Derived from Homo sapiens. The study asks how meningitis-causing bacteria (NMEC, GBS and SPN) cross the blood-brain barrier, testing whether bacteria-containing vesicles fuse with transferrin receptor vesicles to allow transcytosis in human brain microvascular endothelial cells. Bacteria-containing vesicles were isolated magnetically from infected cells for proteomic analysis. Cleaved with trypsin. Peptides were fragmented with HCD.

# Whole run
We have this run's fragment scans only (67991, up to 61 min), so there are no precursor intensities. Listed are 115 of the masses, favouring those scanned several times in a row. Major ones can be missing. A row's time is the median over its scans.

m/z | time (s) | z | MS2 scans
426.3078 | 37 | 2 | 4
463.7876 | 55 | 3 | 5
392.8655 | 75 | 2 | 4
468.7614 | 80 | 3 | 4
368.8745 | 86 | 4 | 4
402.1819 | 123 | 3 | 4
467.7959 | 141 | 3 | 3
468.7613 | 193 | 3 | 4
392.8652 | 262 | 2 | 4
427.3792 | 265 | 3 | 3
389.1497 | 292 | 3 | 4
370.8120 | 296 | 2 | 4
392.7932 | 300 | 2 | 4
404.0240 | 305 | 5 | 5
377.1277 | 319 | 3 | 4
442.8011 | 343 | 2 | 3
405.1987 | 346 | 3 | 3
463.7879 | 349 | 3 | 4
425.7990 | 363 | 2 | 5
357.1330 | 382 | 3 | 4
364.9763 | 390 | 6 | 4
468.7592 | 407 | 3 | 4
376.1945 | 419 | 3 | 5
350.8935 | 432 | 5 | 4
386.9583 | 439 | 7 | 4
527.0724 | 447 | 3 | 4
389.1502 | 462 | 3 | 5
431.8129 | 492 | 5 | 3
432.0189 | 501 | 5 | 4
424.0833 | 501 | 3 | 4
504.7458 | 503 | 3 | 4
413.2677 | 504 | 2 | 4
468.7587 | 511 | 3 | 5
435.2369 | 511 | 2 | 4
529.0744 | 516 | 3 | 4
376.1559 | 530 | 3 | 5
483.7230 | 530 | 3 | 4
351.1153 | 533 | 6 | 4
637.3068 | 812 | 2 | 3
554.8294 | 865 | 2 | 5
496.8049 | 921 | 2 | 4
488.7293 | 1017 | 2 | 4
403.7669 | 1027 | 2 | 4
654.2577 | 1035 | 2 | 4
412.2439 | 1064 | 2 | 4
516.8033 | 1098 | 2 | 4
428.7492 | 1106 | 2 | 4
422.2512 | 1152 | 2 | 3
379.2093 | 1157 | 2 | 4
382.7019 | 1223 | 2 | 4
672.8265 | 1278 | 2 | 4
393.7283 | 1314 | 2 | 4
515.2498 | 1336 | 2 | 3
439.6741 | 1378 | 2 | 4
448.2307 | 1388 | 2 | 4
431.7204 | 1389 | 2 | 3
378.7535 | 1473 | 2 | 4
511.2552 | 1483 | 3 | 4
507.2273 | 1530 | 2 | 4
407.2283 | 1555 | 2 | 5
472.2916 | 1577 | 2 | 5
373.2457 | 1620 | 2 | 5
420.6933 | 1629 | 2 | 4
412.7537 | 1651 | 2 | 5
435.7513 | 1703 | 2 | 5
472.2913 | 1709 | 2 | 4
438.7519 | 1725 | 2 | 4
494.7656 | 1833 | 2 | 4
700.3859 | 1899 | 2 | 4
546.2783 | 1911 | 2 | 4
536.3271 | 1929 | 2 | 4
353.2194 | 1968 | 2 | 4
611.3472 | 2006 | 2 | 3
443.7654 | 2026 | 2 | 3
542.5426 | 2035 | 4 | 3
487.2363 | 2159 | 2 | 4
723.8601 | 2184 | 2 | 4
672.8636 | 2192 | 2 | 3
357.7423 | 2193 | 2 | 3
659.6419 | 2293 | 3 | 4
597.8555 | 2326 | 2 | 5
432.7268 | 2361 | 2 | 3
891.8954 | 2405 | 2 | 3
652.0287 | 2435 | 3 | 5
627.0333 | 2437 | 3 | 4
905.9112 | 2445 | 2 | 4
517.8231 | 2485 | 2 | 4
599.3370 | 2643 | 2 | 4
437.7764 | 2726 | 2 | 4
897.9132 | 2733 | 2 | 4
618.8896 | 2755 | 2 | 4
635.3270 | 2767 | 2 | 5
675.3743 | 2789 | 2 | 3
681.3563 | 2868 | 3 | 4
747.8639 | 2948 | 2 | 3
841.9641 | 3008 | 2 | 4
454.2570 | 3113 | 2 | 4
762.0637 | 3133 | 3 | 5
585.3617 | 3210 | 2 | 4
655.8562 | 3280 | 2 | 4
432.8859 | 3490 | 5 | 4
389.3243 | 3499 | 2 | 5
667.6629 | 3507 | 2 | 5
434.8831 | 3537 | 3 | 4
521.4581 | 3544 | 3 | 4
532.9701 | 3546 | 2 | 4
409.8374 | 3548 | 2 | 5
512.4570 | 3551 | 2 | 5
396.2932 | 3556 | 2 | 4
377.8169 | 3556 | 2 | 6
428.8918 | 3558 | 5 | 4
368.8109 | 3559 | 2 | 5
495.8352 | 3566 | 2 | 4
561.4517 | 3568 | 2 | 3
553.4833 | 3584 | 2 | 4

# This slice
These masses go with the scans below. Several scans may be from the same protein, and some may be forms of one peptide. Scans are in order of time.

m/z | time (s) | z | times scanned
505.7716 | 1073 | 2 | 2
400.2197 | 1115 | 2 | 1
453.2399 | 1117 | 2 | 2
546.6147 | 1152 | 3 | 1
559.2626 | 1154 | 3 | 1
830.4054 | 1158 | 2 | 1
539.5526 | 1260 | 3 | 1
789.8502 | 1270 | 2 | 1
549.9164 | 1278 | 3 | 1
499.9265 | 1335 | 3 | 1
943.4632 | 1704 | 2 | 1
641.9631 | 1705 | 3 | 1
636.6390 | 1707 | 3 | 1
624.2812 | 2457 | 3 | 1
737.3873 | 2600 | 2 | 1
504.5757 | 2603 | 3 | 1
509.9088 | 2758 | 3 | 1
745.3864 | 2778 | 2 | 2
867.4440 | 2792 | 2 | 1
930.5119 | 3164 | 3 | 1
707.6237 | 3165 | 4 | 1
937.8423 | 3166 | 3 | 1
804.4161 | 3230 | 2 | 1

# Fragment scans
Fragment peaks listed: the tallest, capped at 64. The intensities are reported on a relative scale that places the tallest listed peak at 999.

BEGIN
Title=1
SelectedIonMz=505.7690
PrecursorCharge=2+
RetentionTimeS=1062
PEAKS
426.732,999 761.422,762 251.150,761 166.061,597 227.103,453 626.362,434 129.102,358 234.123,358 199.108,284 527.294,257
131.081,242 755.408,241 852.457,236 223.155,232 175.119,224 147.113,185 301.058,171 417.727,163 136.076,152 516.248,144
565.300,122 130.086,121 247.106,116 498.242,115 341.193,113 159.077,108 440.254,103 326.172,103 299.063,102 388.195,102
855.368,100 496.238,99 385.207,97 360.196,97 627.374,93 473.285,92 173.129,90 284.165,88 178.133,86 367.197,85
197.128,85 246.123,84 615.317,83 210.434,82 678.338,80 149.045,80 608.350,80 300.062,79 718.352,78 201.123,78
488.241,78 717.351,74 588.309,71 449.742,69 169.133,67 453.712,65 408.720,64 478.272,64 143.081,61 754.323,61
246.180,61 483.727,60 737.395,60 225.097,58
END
Interpretation: SAPEVSVGHK (very high)
Explained peaks: 129.102 y1-H2O, 130.086 y1-NH3, 131.081 a2, 147.113 y1, 159.077 b2, 326.172 internal PEV, 341.193 y3, 417.727 y8-H2O++, 426.732 y8++, 527.294 y5, 608.350 y6-H2O, 626.362 y6, 737.395 y7-H2O, 755.408 y7, 852.457 y8

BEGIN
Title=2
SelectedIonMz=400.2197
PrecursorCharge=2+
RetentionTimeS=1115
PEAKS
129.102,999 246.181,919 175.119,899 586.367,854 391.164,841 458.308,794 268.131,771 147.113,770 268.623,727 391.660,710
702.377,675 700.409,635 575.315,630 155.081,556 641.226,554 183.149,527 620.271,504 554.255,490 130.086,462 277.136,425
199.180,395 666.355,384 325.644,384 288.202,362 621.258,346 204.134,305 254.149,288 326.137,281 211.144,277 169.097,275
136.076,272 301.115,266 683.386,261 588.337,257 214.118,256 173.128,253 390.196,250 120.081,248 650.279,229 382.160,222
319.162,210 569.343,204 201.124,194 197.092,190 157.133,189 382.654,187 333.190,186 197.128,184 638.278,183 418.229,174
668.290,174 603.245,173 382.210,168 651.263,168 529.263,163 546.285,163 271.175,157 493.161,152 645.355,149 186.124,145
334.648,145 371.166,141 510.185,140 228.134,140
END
Interpretation: PGVQGDVK (very high)
Explained peaks: 129.102 y1-H2O, 130.086 y1-NH3, 147.113 y1, 155.081 b2, 246.181 y2, 254.149 b3, 301.115 internal QGD, 382.210 b4, 418.229 y4, 529.263 y5-NH3, 546.285 y5, 554.255 b6, 645.355 y6, 702.377 y7

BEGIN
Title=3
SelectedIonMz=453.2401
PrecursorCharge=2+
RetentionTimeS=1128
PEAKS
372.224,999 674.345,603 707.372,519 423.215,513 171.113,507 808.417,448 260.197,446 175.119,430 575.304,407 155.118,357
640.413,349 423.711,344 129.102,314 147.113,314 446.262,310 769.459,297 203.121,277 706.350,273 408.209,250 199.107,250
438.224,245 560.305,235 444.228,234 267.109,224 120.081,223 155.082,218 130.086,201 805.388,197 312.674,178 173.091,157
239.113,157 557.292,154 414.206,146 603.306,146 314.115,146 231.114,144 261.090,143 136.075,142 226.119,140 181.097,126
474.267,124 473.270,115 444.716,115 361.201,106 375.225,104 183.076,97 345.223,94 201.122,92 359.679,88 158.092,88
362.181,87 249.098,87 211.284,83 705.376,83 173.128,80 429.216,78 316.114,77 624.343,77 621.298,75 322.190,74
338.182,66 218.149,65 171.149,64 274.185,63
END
Interpretation: PTFSTPGAK (very high)
Explained peaks: 120.081 imm F, 129.102 y1-H2O, 130.086 y1-NH3, 147.113 y1, 171.113 a2, 181.097 b2-H2O, 199.107 b2, 201.122 y2-NH3, 218.149 y2, 226.119 internal PGA, 372.224 y4, 473.270 y5, 560.305 y6, 707.372 y7, 808.417 y8

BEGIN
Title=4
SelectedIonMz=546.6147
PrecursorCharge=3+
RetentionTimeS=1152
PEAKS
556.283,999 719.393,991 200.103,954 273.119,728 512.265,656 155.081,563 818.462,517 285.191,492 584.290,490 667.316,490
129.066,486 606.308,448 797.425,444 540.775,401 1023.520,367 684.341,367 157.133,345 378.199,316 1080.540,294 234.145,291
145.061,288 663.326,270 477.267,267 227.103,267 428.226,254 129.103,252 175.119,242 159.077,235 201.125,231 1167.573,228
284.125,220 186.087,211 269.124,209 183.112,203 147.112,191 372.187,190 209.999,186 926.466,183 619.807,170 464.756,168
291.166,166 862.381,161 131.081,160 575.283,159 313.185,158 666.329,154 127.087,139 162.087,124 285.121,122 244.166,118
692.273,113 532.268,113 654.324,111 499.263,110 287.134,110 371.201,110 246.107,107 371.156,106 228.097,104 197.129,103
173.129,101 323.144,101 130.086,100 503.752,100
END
Interpretation: AGAISASGPELQGAGHSK (very high)
Explained peaks: 127.087 internal GP-CO, 129.066 b2, 129.103 y1-H2O, 130.086 y1-NH3, 131.081 internal SA-CO, 147.112 y1, 155.081 internal GP, 159.077 internal SA, 173.129 internal IS-CO, 183.112 internal IS-H2O, 186.087 internal QG, 200.103 b3, 201.125 internal IS, 227.103 internal PE, 228.097 internal SAS-H2O, 234.145 y2, 246.107 internal SAS, 284.125 internal GPE, 285.191 a4, 313.185 b4, 323.144 internal GAGH, 371.156 internal SGPE, 371.201 y3, 428.226 y4, 499.263 y5, 503.752 y10-NH3++, 512.265 y10++, 540.775 y11++, 556.283 y6, 575.283 y12-H2O++, 584.290 y12++, 619.807 y13++, 654.324 y14-H2O++, 663.326 y14++, 666.329 y7-H2O, 667.316 y7-NH3, 684.341 y7, 797.425 y8, 926.466 y9, 1023.520 y10, 1080.540 y11, 1167.573 y12
Apparently also in the isolation window: SGQVLEVSGSK (2+), giving 145.061 b2, 273.119 b3, 291.166 y3, 372.187 b4, 378.199 y4, 477.267 y5, 606.308 y6, 719.393 y7, 818.462 y8

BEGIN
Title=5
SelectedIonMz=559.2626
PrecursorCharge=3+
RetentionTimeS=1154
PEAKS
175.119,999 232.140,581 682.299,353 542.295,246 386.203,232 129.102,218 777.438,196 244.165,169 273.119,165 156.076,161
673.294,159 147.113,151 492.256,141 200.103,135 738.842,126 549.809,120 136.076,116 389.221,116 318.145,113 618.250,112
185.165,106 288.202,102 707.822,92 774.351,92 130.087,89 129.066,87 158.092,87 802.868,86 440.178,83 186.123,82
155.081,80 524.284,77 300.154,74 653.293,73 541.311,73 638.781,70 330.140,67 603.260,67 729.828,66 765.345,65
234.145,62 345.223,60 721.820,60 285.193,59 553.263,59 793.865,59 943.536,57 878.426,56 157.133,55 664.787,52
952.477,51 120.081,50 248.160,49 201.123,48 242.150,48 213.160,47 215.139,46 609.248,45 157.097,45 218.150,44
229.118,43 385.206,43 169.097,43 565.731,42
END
Interpretation: AGAISASGPELQGAGHSK plus a calcium ion in place of two protons (+37.947 Da), site not determined (low)
Explained peaks: 129.066 b2, 129.102 y1-H2O, 130.087 y1-NH3, 147.113 y1, 200.103 b3, 234.145 y2, 242.150 internal GAI, 553.263 precursor-H2O+++, 603.260 y12++, 638.781 y13++, 673.294 y14-H2O++, 682.299 y14++, 721.820 b16++, 738.842 y15++, 793.865 y17-H2O++, 802.868 y17++

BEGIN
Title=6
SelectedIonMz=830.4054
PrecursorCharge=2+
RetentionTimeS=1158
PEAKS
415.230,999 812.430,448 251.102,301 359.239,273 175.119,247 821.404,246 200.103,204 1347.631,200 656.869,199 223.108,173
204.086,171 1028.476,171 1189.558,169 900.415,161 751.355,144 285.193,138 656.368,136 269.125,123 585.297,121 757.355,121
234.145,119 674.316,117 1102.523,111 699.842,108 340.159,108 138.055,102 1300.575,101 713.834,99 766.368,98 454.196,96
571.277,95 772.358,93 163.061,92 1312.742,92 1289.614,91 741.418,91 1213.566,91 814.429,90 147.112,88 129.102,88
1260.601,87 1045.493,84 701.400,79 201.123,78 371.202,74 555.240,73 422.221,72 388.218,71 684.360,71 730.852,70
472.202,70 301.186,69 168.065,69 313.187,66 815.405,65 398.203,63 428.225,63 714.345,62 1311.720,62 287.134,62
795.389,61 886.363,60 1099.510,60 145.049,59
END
Compared with scan 4, this peptide measures about 21.97 Da heavier. Recurring here: scan 4's b3, b4, y1, y2, y3 and y4. Shifted by that mass, divided by the ion's charge: that scan's y10 to 1045.493, y11 to 1102.523, y12 to 1189.558, y14++ to 674.316.
Interpretation: AGAISASGPELQGAGHSK and a sodium ion in place of a proton (+21.982 Da), position not fixed by the fragments (high)
Explained peaks: 129.102 y1-H2O, 147.112 y1, 200.103 b3, 234.145 y2, 285.193 a4, 313.187 b4, 371.202 y3, 428.225 y4, 674.316 y14++, 713.834 b16++, 730.852 y15++, 757.355 b17++, 766.368 y16++, 821.404 precursor-H2O++, 1028.476 y10-NH3, 1045.493 y10, 1102.523 y11, 1189.558 y12, 1260.601 y13, 1289.614 b15, 1347.631 y14

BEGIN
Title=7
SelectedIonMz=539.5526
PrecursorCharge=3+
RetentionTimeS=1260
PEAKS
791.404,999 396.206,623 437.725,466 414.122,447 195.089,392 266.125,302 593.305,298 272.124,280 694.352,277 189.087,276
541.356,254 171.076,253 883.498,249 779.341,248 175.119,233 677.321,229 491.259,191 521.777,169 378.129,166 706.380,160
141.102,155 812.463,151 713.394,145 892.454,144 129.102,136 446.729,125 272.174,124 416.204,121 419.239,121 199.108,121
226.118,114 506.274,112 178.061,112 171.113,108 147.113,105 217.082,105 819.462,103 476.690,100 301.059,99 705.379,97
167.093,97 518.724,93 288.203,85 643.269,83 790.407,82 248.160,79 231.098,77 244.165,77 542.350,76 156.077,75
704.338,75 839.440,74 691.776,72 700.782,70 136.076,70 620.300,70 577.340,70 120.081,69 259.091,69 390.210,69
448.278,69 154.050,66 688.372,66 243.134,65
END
Interpretation: SEDGVEGDLGETQSR plus a calcium ion in place of two protons (+37.947 Da), site not determined (low)
Explained peaks: 175.119 y1, 189.087 a2, 217.082 b2, 390.210 y3, 491.259 y4, 620.300 y5, 643.269 y12++, 677.321 y6, 691.776 y13-H2O++, 700.782 y13++, 790.407 y7

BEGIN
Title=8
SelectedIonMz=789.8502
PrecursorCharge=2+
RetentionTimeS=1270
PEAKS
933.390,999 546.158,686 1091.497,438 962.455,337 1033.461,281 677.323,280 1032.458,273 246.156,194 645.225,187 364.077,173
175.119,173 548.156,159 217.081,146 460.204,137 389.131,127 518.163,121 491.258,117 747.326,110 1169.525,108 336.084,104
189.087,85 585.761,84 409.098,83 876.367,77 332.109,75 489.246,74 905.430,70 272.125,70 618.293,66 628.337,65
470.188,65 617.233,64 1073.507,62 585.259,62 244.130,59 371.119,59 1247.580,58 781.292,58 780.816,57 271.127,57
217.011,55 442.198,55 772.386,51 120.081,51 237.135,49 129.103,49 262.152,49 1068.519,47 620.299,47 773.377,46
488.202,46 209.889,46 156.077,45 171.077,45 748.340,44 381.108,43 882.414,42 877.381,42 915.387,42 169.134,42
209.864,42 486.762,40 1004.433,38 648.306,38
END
Interpretation: SEDGVEGDLGETQSR (very high)
Explained peaks: 175.119 y1, 189.087 a2, 217.081 b2, 262.152 y2, 272.125 internal DGV, 332.109 b3, 371.119 b4-H2O, 389.131 b4, 460.204 a5, 470.188 b5-H2O, 488.202 b5, 491.258 y4, 617.233 b6, 620.299 y5, 677.323 y6, 772.386 y7-H2O, 773.377 y7-NH3, 905.430 y8, 962.455 y9, 1091.497 y10, 1247.580 y12

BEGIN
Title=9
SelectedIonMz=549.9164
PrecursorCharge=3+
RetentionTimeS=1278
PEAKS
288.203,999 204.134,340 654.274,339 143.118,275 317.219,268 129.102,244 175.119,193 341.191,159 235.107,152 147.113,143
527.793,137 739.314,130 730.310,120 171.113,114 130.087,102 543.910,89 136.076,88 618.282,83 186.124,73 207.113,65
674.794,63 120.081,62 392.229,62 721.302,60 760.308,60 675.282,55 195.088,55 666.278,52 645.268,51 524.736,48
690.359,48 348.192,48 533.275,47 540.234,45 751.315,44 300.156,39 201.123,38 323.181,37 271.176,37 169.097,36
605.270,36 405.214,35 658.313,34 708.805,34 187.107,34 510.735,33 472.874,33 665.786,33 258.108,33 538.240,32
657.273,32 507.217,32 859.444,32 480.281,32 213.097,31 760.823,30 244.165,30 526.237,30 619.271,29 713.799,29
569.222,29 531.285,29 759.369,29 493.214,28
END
Interpretation: AVEVQGPSLESGDHGK with a calcium ion in place of two protons (+37.947 Da); the site is not settled (low)
Explained peaks: 129.102 y1-H2O, 130.087 y1-NH3, 143.118 a2, 147.113 y1, 171.113 b2, 186.124 y2-H2O, 187.107 y2-NH3, 204.134 y2, 300.156 b3, 323.181 y3-H2O, 341.191 y3, 493.214 y14+++, 526.237 y15+++, 543.910 precursor-H2O+++, 665.786 y13-H2O++, 666.278 y13-NH3++, 674.794 y13++, 713.799 b14-H2O++, 730.310 y14-H2O++, 739.314 y14++, 751.315 b15++

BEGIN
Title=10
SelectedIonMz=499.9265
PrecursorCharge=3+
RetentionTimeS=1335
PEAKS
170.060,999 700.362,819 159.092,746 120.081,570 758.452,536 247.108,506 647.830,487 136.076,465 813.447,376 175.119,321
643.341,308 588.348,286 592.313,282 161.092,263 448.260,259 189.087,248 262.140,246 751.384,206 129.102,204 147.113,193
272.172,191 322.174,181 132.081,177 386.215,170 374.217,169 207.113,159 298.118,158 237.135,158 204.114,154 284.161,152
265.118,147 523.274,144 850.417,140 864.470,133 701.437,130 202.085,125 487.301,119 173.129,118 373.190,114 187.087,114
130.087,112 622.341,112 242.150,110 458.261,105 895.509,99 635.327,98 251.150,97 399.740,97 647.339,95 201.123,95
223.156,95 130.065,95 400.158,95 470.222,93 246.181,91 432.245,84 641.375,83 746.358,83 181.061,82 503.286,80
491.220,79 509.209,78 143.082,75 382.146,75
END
Interpretation: WQGSGSHGLTIAQR (very high)
Explained peaks: 159.092 imm W, 175.119 y1, 298.118 b2-NH3, 374.217 y3, 448.260 y8++, 487.301 y4, 588.348 y5, 592.313 y12++, 647.339 y13-H2O++, 647.830 y13-NH3++, 701.437 y6, 758.452 y7, 895.509 y8

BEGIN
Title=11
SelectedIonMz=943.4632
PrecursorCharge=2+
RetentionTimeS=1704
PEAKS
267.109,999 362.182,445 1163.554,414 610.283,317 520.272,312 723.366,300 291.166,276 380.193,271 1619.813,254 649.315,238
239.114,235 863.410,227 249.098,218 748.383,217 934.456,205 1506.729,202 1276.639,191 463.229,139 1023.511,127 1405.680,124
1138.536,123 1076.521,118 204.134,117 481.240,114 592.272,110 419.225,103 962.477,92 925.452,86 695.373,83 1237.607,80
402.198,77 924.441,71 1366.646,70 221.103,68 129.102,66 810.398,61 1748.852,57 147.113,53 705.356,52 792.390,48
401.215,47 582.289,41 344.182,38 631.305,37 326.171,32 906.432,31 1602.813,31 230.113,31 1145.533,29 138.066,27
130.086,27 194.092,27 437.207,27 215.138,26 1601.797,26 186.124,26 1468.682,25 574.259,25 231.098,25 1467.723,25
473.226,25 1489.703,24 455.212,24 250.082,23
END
Interpretation: HELTEISNVDVETQSGK (very high)
Explained peaks: 129.102 y1-H2O, 130.086 y1-NH3, 147.113 y1, 186.124 y2-H2O, 204.134 y2, 215.138 internal LT, 230.113 internal TQ, 231.098 internal TE, 239.114 a2, 249.098 b2-H2O, 267.109 b2, 291.166 y3, 326.171 internal ELT-H2O, 344.182 internal ELT, 362.182 b3-H2O, 380.193 b3, 401.215 y4-H2O, 402.198 y4-NH3, 419.225 y4, 463.229 b4-H2O, 473.226 y9-NH3++, 481.240 b4, 520.272 y5, 582.289 a5, 592.272 b5-H2O, 610.283 b5, 631.305 y6-H2O, 649.315 y6, 695.373 a6, 705.356 b6-H2O, 723.366 b6, 748.383 y7, 792.390 b7-H2O, 810.398 b7, 863.410 y8, 906.432 b8-H2O, 924.441 b8, 934.456 precursor-H2O++, 962.477 y9, 1023.511 b9, 1076.521 y10, 1138.536 b10, 1145.533 y11-H2O, 1163.554 y11, 1237.607 b11, 1276.639 y12, 1366.646 b12, 1405.680 y13, 1489.703 y14-NH3, 1506.729 y14, 1601.797 y15-H2O, 1602.813 y15-H2O iso1, 1619.813 y15, 1748.852 y16

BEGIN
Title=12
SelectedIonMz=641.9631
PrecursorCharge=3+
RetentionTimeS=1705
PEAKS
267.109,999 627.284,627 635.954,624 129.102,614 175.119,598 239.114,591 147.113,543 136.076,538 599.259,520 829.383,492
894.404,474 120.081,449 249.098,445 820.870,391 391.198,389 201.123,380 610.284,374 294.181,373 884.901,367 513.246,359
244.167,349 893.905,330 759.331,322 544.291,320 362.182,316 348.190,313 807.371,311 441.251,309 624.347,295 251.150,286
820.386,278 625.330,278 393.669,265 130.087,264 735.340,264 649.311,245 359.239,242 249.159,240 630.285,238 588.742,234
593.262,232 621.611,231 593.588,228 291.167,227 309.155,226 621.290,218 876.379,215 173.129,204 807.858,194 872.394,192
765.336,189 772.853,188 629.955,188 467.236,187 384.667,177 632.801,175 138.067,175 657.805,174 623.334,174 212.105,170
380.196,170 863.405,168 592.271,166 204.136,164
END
Compared with scan 11, this peptide measures about 37.96 Da heavier. Shared peaks include that scan's b2, b3, b5, y1, y2, y3 and y6.
Interpretation: HELTEISNVDVETQSGK with a potassium ion in place of a proton (+37.956 Da) (unlocalised) (high)
Explained peaks: 129.102 y1-H2O, 130.087 y1-NH3, 147.113 y1, 204.136 y2, 239.114 a2, 249.098 b2-H2O, 267.109 b2, 291.167 y3, 362.182 b6++, 380.196 b3, 588.742 b10++, 592.271 b5-H2O, 610.284 b5, 635.954 precursor-H2O+++, 649.311 y6, 657.805 y12++, 772.853 y14++, 820.386 y15-H2O++, 820.870 y15-NH3++, 829.383 y15++, 884.901 y16-H2O++, 893.905 y16++, 894.404 y16++ iso1

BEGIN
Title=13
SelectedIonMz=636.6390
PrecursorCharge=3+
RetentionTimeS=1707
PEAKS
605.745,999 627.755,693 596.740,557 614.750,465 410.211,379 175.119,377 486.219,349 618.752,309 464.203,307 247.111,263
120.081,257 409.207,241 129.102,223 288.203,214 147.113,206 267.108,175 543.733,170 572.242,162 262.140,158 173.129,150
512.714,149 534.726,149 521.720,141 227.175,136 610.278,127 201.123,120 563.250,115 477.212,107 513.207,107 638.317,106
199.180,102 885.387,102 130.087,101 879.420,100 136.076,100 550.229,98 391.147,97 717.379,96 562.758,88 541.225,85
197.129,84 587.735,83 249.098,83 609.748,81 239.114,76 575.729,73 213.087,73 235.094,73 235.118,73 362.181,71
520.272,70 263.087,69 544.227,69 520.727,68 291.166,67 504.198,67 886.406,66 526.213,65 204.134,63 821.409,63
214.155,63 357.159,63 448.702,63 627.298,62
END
Interpretation: HELTEISNVDVETQSGK plus a sodium ion in place of a proton (+21.982 Da), site not determined (low)
Explained peaks: 129.102 y1-H2O, 130.087 y1-NH3, 147.113 y1, 204.134 y2, 239.114 a2, 249.098 b2-H2O, 267.108 b2, 291.166 y3, 520.272 y5, 610.278 b5, 885.387 y8

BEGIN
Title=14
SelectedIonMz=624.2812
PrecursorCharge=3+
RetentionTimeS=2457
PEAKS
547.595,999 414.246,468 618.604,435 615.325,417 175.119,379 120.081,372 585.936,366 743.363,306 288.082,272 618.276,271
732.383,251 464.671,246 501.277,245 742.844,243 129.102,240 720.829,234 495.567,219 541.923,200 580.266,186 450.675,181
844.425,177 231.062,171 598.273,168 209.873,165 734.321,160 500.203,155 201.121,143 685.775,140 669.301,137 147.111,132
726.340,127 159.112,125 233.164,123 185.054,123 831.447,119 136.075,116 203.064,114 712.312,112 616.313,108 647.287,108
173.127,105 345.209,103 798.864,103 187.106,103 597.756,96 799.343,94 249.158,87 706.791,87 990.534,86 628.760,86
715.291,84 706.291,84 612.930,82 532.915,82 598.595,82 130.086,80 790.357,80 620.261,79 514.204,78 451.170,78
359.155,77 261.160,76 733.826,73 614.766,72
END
Interpretation: DDGVFVQEVTQNSPAAR and a calcium ion in place of two protons (+37.947 Da), position not fixed by the fragments (high)
Explained peaks: 120.081 imm F, 175.119 y1, 203.064 a2, 231.062 b2, 288.082 b3, 414.246 y4, 501.277 y5, 547.595 y15+++, 585.936 y16+++, 615.325 y6, 618.276 precursor-H2O+++, 618.604 precursor-NH3+++, 669.301 y12++, 734.321 y13-NH3++, 742.844 y13++, 844.425 y8

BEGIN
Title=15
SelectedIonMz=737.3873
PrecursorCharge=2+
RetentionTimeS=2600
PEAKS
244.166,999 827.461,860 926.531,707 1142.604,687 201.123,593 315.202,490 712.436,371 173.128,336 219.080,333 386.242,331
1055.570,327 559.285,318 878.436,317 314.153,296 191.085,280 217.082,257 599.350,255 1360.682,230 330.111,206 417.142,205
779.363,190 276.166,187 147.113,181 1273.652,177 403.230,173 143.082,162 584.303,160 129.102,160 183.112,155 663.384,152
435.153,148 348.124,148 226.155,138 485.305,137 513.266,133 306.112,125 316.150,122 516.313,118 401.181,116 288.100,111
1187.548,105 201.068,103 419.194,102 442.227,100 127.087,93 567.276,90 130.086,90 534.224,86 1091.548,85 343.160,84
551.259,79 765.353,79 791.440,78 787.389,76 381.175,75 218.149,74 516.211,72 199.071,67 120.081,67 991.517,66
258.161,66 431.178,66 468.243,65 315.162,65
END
Interpretation: ISMSEVDLNVAAPK (very high)
Explained peaks: 129.102 y1-H2O, 130.086 y1-NH3, 143.082 internal AA, 147.113 y1, 173.128 a2, 183.112 b2-H2O, 191.085 internal SM-CO, 199.071 internal SE-H2O, 201.068 internal SM-H2O, 201.123 b2, 217.082 internal SE, 219.080 internal SM, 226.155 y2-H2O, 244.166 y2, 288.100 internal SMS-H2O, 306.112 internal SMS, 314.153 b3-H2O, 315.202 y3, 316.150 internal SEV, 330.111 internal MSE-H2O, 343.160 internal DLN, 348.124 internal MSE, 386.242 y4, 401.181 b4-H2O, 419.194 b4, 431.178 internal SEVD, 435.153 internal SMSE, 442.227 internal VDLN, 485.305 y5, 599.350 y6, 712.436 y7, 827.461 y8, 926.531 y9, 1055.570 y10, 1142.604 y11, 1273.652 y12, 1360.682 y13
Apparently also in the isolation window: LGEHNIDVLEGNEQFINAAK (3+), giving 218.149 y2, 403.230 y4, 516.313 y5, 551.259 b5, 663.384 y6, 779.363 b7, 791.440 y7, 878.436 b8, 991.517 b9, 1091.548 y10

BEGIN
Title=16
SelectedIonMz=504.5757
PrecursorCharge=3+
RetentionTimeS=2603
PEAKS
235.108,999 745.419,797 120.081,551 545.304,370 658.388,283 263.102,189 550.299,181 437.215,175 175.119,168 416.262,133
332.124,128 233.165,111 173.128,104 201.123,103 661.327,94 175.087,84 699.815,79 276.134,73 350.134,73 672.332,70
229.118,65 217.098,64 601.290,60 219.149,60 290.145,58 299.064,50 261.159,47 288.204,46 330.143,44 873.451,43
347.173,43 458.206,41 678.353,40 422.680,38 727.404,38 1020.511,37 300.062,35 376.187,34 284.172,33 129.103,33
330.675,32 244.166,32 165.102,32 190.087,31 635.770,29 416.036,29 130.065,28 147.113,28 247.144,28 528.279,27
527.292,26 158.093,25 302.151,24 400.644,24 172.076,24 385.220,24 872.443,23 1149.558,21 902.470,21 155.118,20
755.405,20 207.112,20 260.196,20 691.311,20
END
Interpretation: not identified

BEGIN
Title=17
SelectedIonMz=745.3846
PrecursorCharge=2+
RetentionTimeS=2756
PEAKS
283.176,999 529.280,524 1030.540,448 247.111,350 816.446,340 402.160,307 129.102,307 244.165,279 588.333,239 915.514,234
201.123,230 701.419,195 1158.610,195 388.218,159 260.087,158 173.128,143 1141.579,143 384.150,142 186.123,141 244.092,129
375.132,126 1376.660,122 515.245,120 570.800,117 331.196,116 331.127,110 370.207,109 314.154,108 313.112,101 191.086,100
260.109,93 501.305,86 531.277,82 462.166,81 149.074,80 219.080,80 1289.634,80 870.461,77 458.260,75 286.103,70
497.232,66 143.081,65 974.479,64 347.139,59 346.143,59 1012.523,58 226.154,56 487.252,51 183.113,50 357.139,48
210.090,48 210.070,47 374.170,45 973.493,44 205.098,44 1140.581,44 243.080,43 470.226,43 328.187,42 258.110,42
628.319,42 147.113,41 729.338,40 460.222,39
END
Interpretation: ISMQDVDLSLGSPK (very high)
Explained peaks: 129.102 y1-H2O, 147.113 y1, 173.128 a2, 183.113 b2-H2O, 191.086 internal SM-CO, 201.123 b2, 219.080 internal SM, 226.154 y2-H2O, 244.092 internal QD, 244.165 y2, 314.154 b3-H2O, 328.187 internal VDL, 331.196 y3, 347.139 internal SMQ, 370.207 y4-H2O, 375.132 internal MQD, 388.218 y4, 458.260 y9++, 460.222 b4, 462.166 internal SMQD, 501.305 y5, 570.800 y11-H2O++, 588.333 y6, 701.419 y7, 816.446 y8, 915.514 y9, 1012.523 y10-H2O, 1030.540 y10, 1140.581 y11-H2O, 1141.579 y11-NH3, 1158.610 y11, 1289.634 y12, 1376.660 y13

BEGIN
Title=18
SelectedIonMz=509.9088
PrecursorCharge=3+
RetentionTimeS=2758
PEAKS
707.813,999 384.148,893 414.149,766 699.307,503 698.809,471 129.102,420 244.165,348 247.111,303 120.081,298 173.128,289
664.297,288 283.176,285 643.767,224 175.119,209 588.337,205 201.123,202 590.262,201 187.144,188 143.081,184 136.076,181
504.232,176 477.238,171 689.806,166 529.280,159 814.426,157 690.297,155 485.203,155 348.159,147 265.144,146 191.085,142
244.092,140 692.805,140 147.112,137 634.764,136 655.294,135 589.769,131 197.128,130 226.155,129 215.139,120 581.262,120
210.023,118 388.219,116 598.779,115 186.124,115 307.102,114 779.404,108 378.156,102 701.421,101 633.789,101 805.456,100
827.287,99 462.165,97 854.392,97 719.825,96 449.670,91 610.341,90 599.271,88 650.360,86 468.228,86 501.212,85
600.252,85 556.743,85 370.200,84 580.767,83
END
Against scan 17, this peptide measures about 37.95 Da heavier. Shared peaks include that scan's b2, y1, y2, y4, y6 and y7. Moved by the same mass, divided by the ion's charge: that scan's y8 to 854.392, y9++ to 477.238.
Interpretation: ISMQDVDLSLGSPK with a calcium ion in place of two protons (+37.947 Da) (unlocalised) (high)
Explained peaks: 129.102 y1-H2O, 147.112 y1, 173.128 a2, 201.123 b2, 226.155 y2-H2O, 244.165 y2, 388.219 y4, 462.165 internal SMQD, 468.228 y9-H2O++, 477.238 y9++, 504.232 precursor-NH3+++, 588.337 y6, 589.769 y11-H2O++, 590.262 y11-NH3++, 598.779 y11++, 655.294 y12-H2O++, 664.297 y12++, 698.809 y13-H2O++, 699.307 y13-NH3++, 701.421 y7, 707.813 y13++, 827.287 b7, 854.392 y8

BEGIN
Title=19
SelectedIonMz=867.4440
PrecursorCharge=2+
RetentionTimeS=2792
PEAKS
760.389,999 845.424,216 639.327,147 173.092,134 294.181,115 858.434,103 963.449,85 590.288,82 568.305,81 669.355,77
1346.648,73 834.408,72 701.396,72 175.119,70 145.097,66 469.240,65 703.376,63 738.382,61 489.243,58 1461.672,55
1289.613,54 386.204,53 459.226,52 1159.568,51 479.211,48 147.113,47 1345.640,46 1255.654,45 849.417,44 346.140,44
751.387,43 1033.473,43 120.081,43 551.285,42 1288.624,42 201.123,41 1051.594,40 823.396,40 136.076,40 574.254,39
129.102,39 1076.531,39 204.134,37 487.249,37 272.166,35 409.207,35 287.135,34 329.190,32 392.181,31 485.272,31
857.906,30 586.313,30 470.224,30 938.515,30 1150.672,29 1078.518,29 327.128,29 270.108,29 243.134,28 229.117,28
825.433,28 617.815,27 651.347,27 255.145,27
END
Interpretation: not identified

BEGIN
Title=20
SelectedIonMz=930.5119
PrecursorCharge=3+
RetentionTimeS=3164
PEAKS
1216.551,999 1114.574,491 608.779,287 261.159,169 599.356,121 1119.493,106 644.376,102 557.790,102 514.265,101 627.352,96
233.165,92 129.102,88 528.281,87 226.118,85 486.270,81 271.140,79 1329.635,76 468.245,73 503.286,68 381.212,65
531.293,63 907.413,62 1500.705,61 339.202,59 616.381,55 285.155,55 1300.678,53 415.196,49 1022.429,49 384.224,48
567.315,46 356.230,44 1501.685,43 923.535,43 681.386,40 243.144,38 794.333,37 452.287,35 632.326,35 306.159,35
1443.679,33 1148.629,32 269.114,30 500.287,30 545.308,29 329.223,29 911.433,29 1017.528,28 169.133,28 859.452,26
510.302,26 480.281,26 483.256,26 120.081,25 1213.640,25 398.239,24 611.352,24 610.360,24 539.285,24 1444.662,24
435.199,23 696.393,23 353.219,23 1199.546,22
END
Interpretation: GGKPGLTIQAPQLEVSVPSANIEGLEGK (high)
Explained peaks: 129.102 y1-H2O, 226.118 b3-NH3, 243.144 b3, 339.202 internal PQL, 468.245 internal PQLE, 483.256 internal PSANI, 503.286 y5, 510.302 b6, 557.790 y11++, 567.315 internal PQLEV, 610.360 internal PGLTIQ, 611.352 b7, 632.326 y6, 859.452 y8, 923.535 b10, 1017.528 y10, 1114.574 y11, 1148.629 b12, 1213.640 y12, 1300.678 y13
Apparently also in the isolation window: LFVGNLPPDITEEEMR (2+), giving 261.159 b2, 306.159 y2, 435.199 y3, 531.293 b5, 644.376 b6, 794.333 y6, 907.413 y7, 1119.493 y9, 1216.551 y10, 1329.635 y11, 1443.679 y12, 1500.705 y13

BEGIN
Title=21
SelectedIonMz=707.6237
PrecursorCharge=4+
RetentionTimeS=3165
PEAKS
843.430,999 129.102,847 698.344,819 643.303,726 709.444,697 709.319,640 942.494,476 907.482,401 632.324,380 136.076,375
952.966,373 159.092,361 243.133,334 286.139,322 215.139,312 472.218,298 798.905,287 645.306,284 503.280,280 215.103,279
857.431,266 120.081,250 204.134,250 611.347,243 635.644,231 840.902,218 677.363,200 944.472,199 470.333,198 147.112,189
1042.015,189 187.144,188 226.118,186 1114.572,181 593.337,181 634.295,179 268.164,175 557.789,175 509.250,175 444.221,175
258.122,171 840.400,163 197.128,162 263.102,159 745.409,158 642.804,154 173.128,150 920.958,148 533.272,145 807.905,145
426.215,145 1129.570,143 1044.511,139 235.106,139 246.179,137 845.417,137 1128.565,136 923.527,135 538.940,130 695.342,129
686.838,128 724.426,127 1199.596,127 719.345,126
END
Interpretation: GGKPGLTIQAPQLEVSVPSANIEGLEGK, carrying a potassium ion in place of a proton (+37.956 Da) at an undetermined site (low)
Explained peaks: 129.102 y1-H2O, 147.112 y1, 204.134 y2, 226.118 b3-NH3, 268.164 internal PGL, 503.280 y5, 557.789 y11++, 593.337 b7-H2O, 611.347 b7, 632.324 y6, 724.426 b8, 745.409 y7, 798.905 b16-H2O++, 807.905 b16++, 923.527 b10, 952.966 y18++, 1042.015 b21++, 1114.572 y11

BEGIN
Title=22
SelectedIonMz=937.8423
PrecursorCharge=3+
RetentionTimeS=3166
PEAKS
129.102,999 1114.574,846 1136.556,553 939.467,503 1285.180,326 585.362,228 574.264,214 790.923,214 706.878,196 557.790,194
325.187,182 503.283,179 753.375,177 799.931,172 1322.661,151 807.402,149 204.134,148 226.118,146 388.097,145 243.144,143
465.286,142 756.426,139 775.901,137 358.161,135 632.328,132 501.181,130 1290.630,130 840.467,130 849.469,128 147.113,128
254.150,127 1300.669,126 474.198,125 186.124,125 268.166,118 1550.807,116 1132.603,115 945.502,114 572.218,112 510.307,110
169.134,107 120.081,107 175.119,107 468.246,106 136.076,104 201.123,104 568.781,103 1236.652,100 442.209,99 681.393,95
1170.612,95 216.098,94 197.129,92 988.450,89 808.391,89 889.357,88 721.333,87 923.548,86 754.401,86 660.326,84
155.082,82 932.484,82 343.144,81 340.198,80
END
Interpretation: not identified

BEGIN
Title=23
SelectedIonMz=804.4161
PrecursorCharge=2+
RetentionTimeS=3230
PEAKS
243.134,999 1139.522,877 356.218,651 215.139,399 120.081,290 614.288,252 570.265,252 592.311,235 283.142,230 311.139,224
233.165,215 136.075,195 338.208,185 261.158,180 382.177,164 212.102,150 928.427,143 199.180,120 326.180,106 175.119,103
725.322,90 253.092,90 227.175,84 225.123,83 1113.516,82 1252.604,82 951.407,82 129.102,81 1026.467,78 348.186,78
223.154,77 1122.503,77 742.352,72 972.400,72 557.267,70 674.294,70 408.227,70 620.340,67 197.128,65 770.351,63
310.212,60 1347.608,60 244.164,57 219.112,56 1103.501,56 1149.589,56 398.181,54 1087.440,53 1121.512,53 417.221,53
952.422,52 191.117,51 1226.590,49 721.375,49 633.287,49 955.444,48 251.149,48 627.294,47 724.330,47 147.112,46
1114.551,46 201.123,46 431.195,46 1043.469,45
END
Interpretation: ELLLPNWQGSGSHGL (very high)
Explained peaks: 199.180 internal LL-CO, 212.102 internal PN, 215.139 a2, 225.123 b2-H2O, 227.175 internal LL, 243.134 b2, 326.180 y3, 338.208 b3-H2O, 356.218 b3, 398.181 internal PNW, 557.267 y6, 570.265 y11++, 614.288 y7, 724.330 y8-H2O, 725.322 y8-NH3, 742.352 y8, 928.427 y9, 1121.512 y11-H2O, 1122.503 y11-NH3, 1139.522 y11, 1252.604 y12

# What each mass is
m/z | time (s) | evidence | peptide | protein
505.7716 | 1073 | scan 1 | SAPEVSVGHK | AHNAK
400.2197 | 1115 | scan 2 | PGVQGDVK | AHNAK
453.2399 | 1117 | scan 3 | PTFSTPGAK | AHNAK
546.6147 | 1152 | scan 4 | AGAISASGPELQGAGHSK | AHNAK
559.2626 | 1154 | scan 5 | AGAISASGPELQGAGHSK and a calcium ion in place of two protons (+37.947 Da), position not fixed by the fragments (only a guess) | AHNAK, if the peptide is right
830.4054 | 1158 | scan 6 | AGAISASGPELQGAGHSK plus a sodium ion in place of a proton (+21.982 Da), site not determined | AHNAK
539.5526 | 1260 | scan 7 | SEDGVEGDLGETQSR, carrying a calcium ion in place of two protons (+37.947 Da) at an undetermined site (only a guess) | AHNAK, if the peptide is right
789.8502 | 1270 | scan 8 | SEDGVEGDLGETQSR | AHNAK
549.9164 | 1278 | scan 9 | AVEVQGPSLESGDHGK with a calcium ion in place of two protons (+37.947 Da) (unlocalised) (only a guess) | AHNAK, if the peptide is right
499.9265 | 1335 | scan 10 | WQGSGSHGLTIAQR | AHNAK
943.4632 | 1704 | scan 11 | HELTEISNVDVETQSGK | AHNAK
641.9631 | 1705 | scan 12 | HELTEISNVDVETQSGK with a potassium ion in place of a proton (+37.956 Da) (unlocalised) | AHNAK
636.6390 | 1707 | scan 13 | HELTEISNVDVETQSGK + a sodium ion in place of a proton (+21.982 Da) (site open) (only a guess) | AHNAK, if the peptide is right
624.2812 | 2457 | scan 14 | DDGVFVQEVTQNSPAAR, carrying a calcium ion in place of two protons (+37.947 Da) at an undetermined site | AHNAK
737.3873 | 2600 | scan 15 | ISMSEVDLNVAAPK | AHNAK
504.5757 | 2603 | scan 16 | unassigned | -
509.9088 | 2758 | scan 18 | ISMQDVDLSLGSPK with a calcium ion in place of two protons (+37.947 Da); the site is not settled | AHNAK
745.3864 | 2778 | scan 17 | ISMQDVDLSLGSPK | AHNAK
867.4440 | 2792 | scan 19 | unassigned | -
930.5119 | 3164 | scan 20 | GGKPGLTIQAPQLEVSVPSANIEGLEGK | AHNAK
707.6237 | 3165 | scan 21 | GGKPGLTIQAPQLEVSVPSANIEGLEGK, carrying a potassium ion in place of a proton (+37.956 Da) at an undetermined site (only a guess) | AHNAK, if the peptide is right
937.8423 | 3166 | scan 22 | unassigned | -
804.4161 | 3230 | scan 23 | ELLLPNWQGSGSHGL | AHNAK

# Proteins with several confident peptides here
- Scans 1, 2, 3, 4, 6, 8, 10, 11, 12, 14, 15, 17, 18, 20 and 23: 12 peptides of Neuroblast differentiation-associated protein AHNAK (AHNAK, Q09666). These scans cover residues 9-45, 135-149, 187-203, 226-243, 332-369, 500-513, 523-530, 569-582 and 634-642 of its 5890 residues. Scans 5, 7, 9, 13 and 21 may belong here too.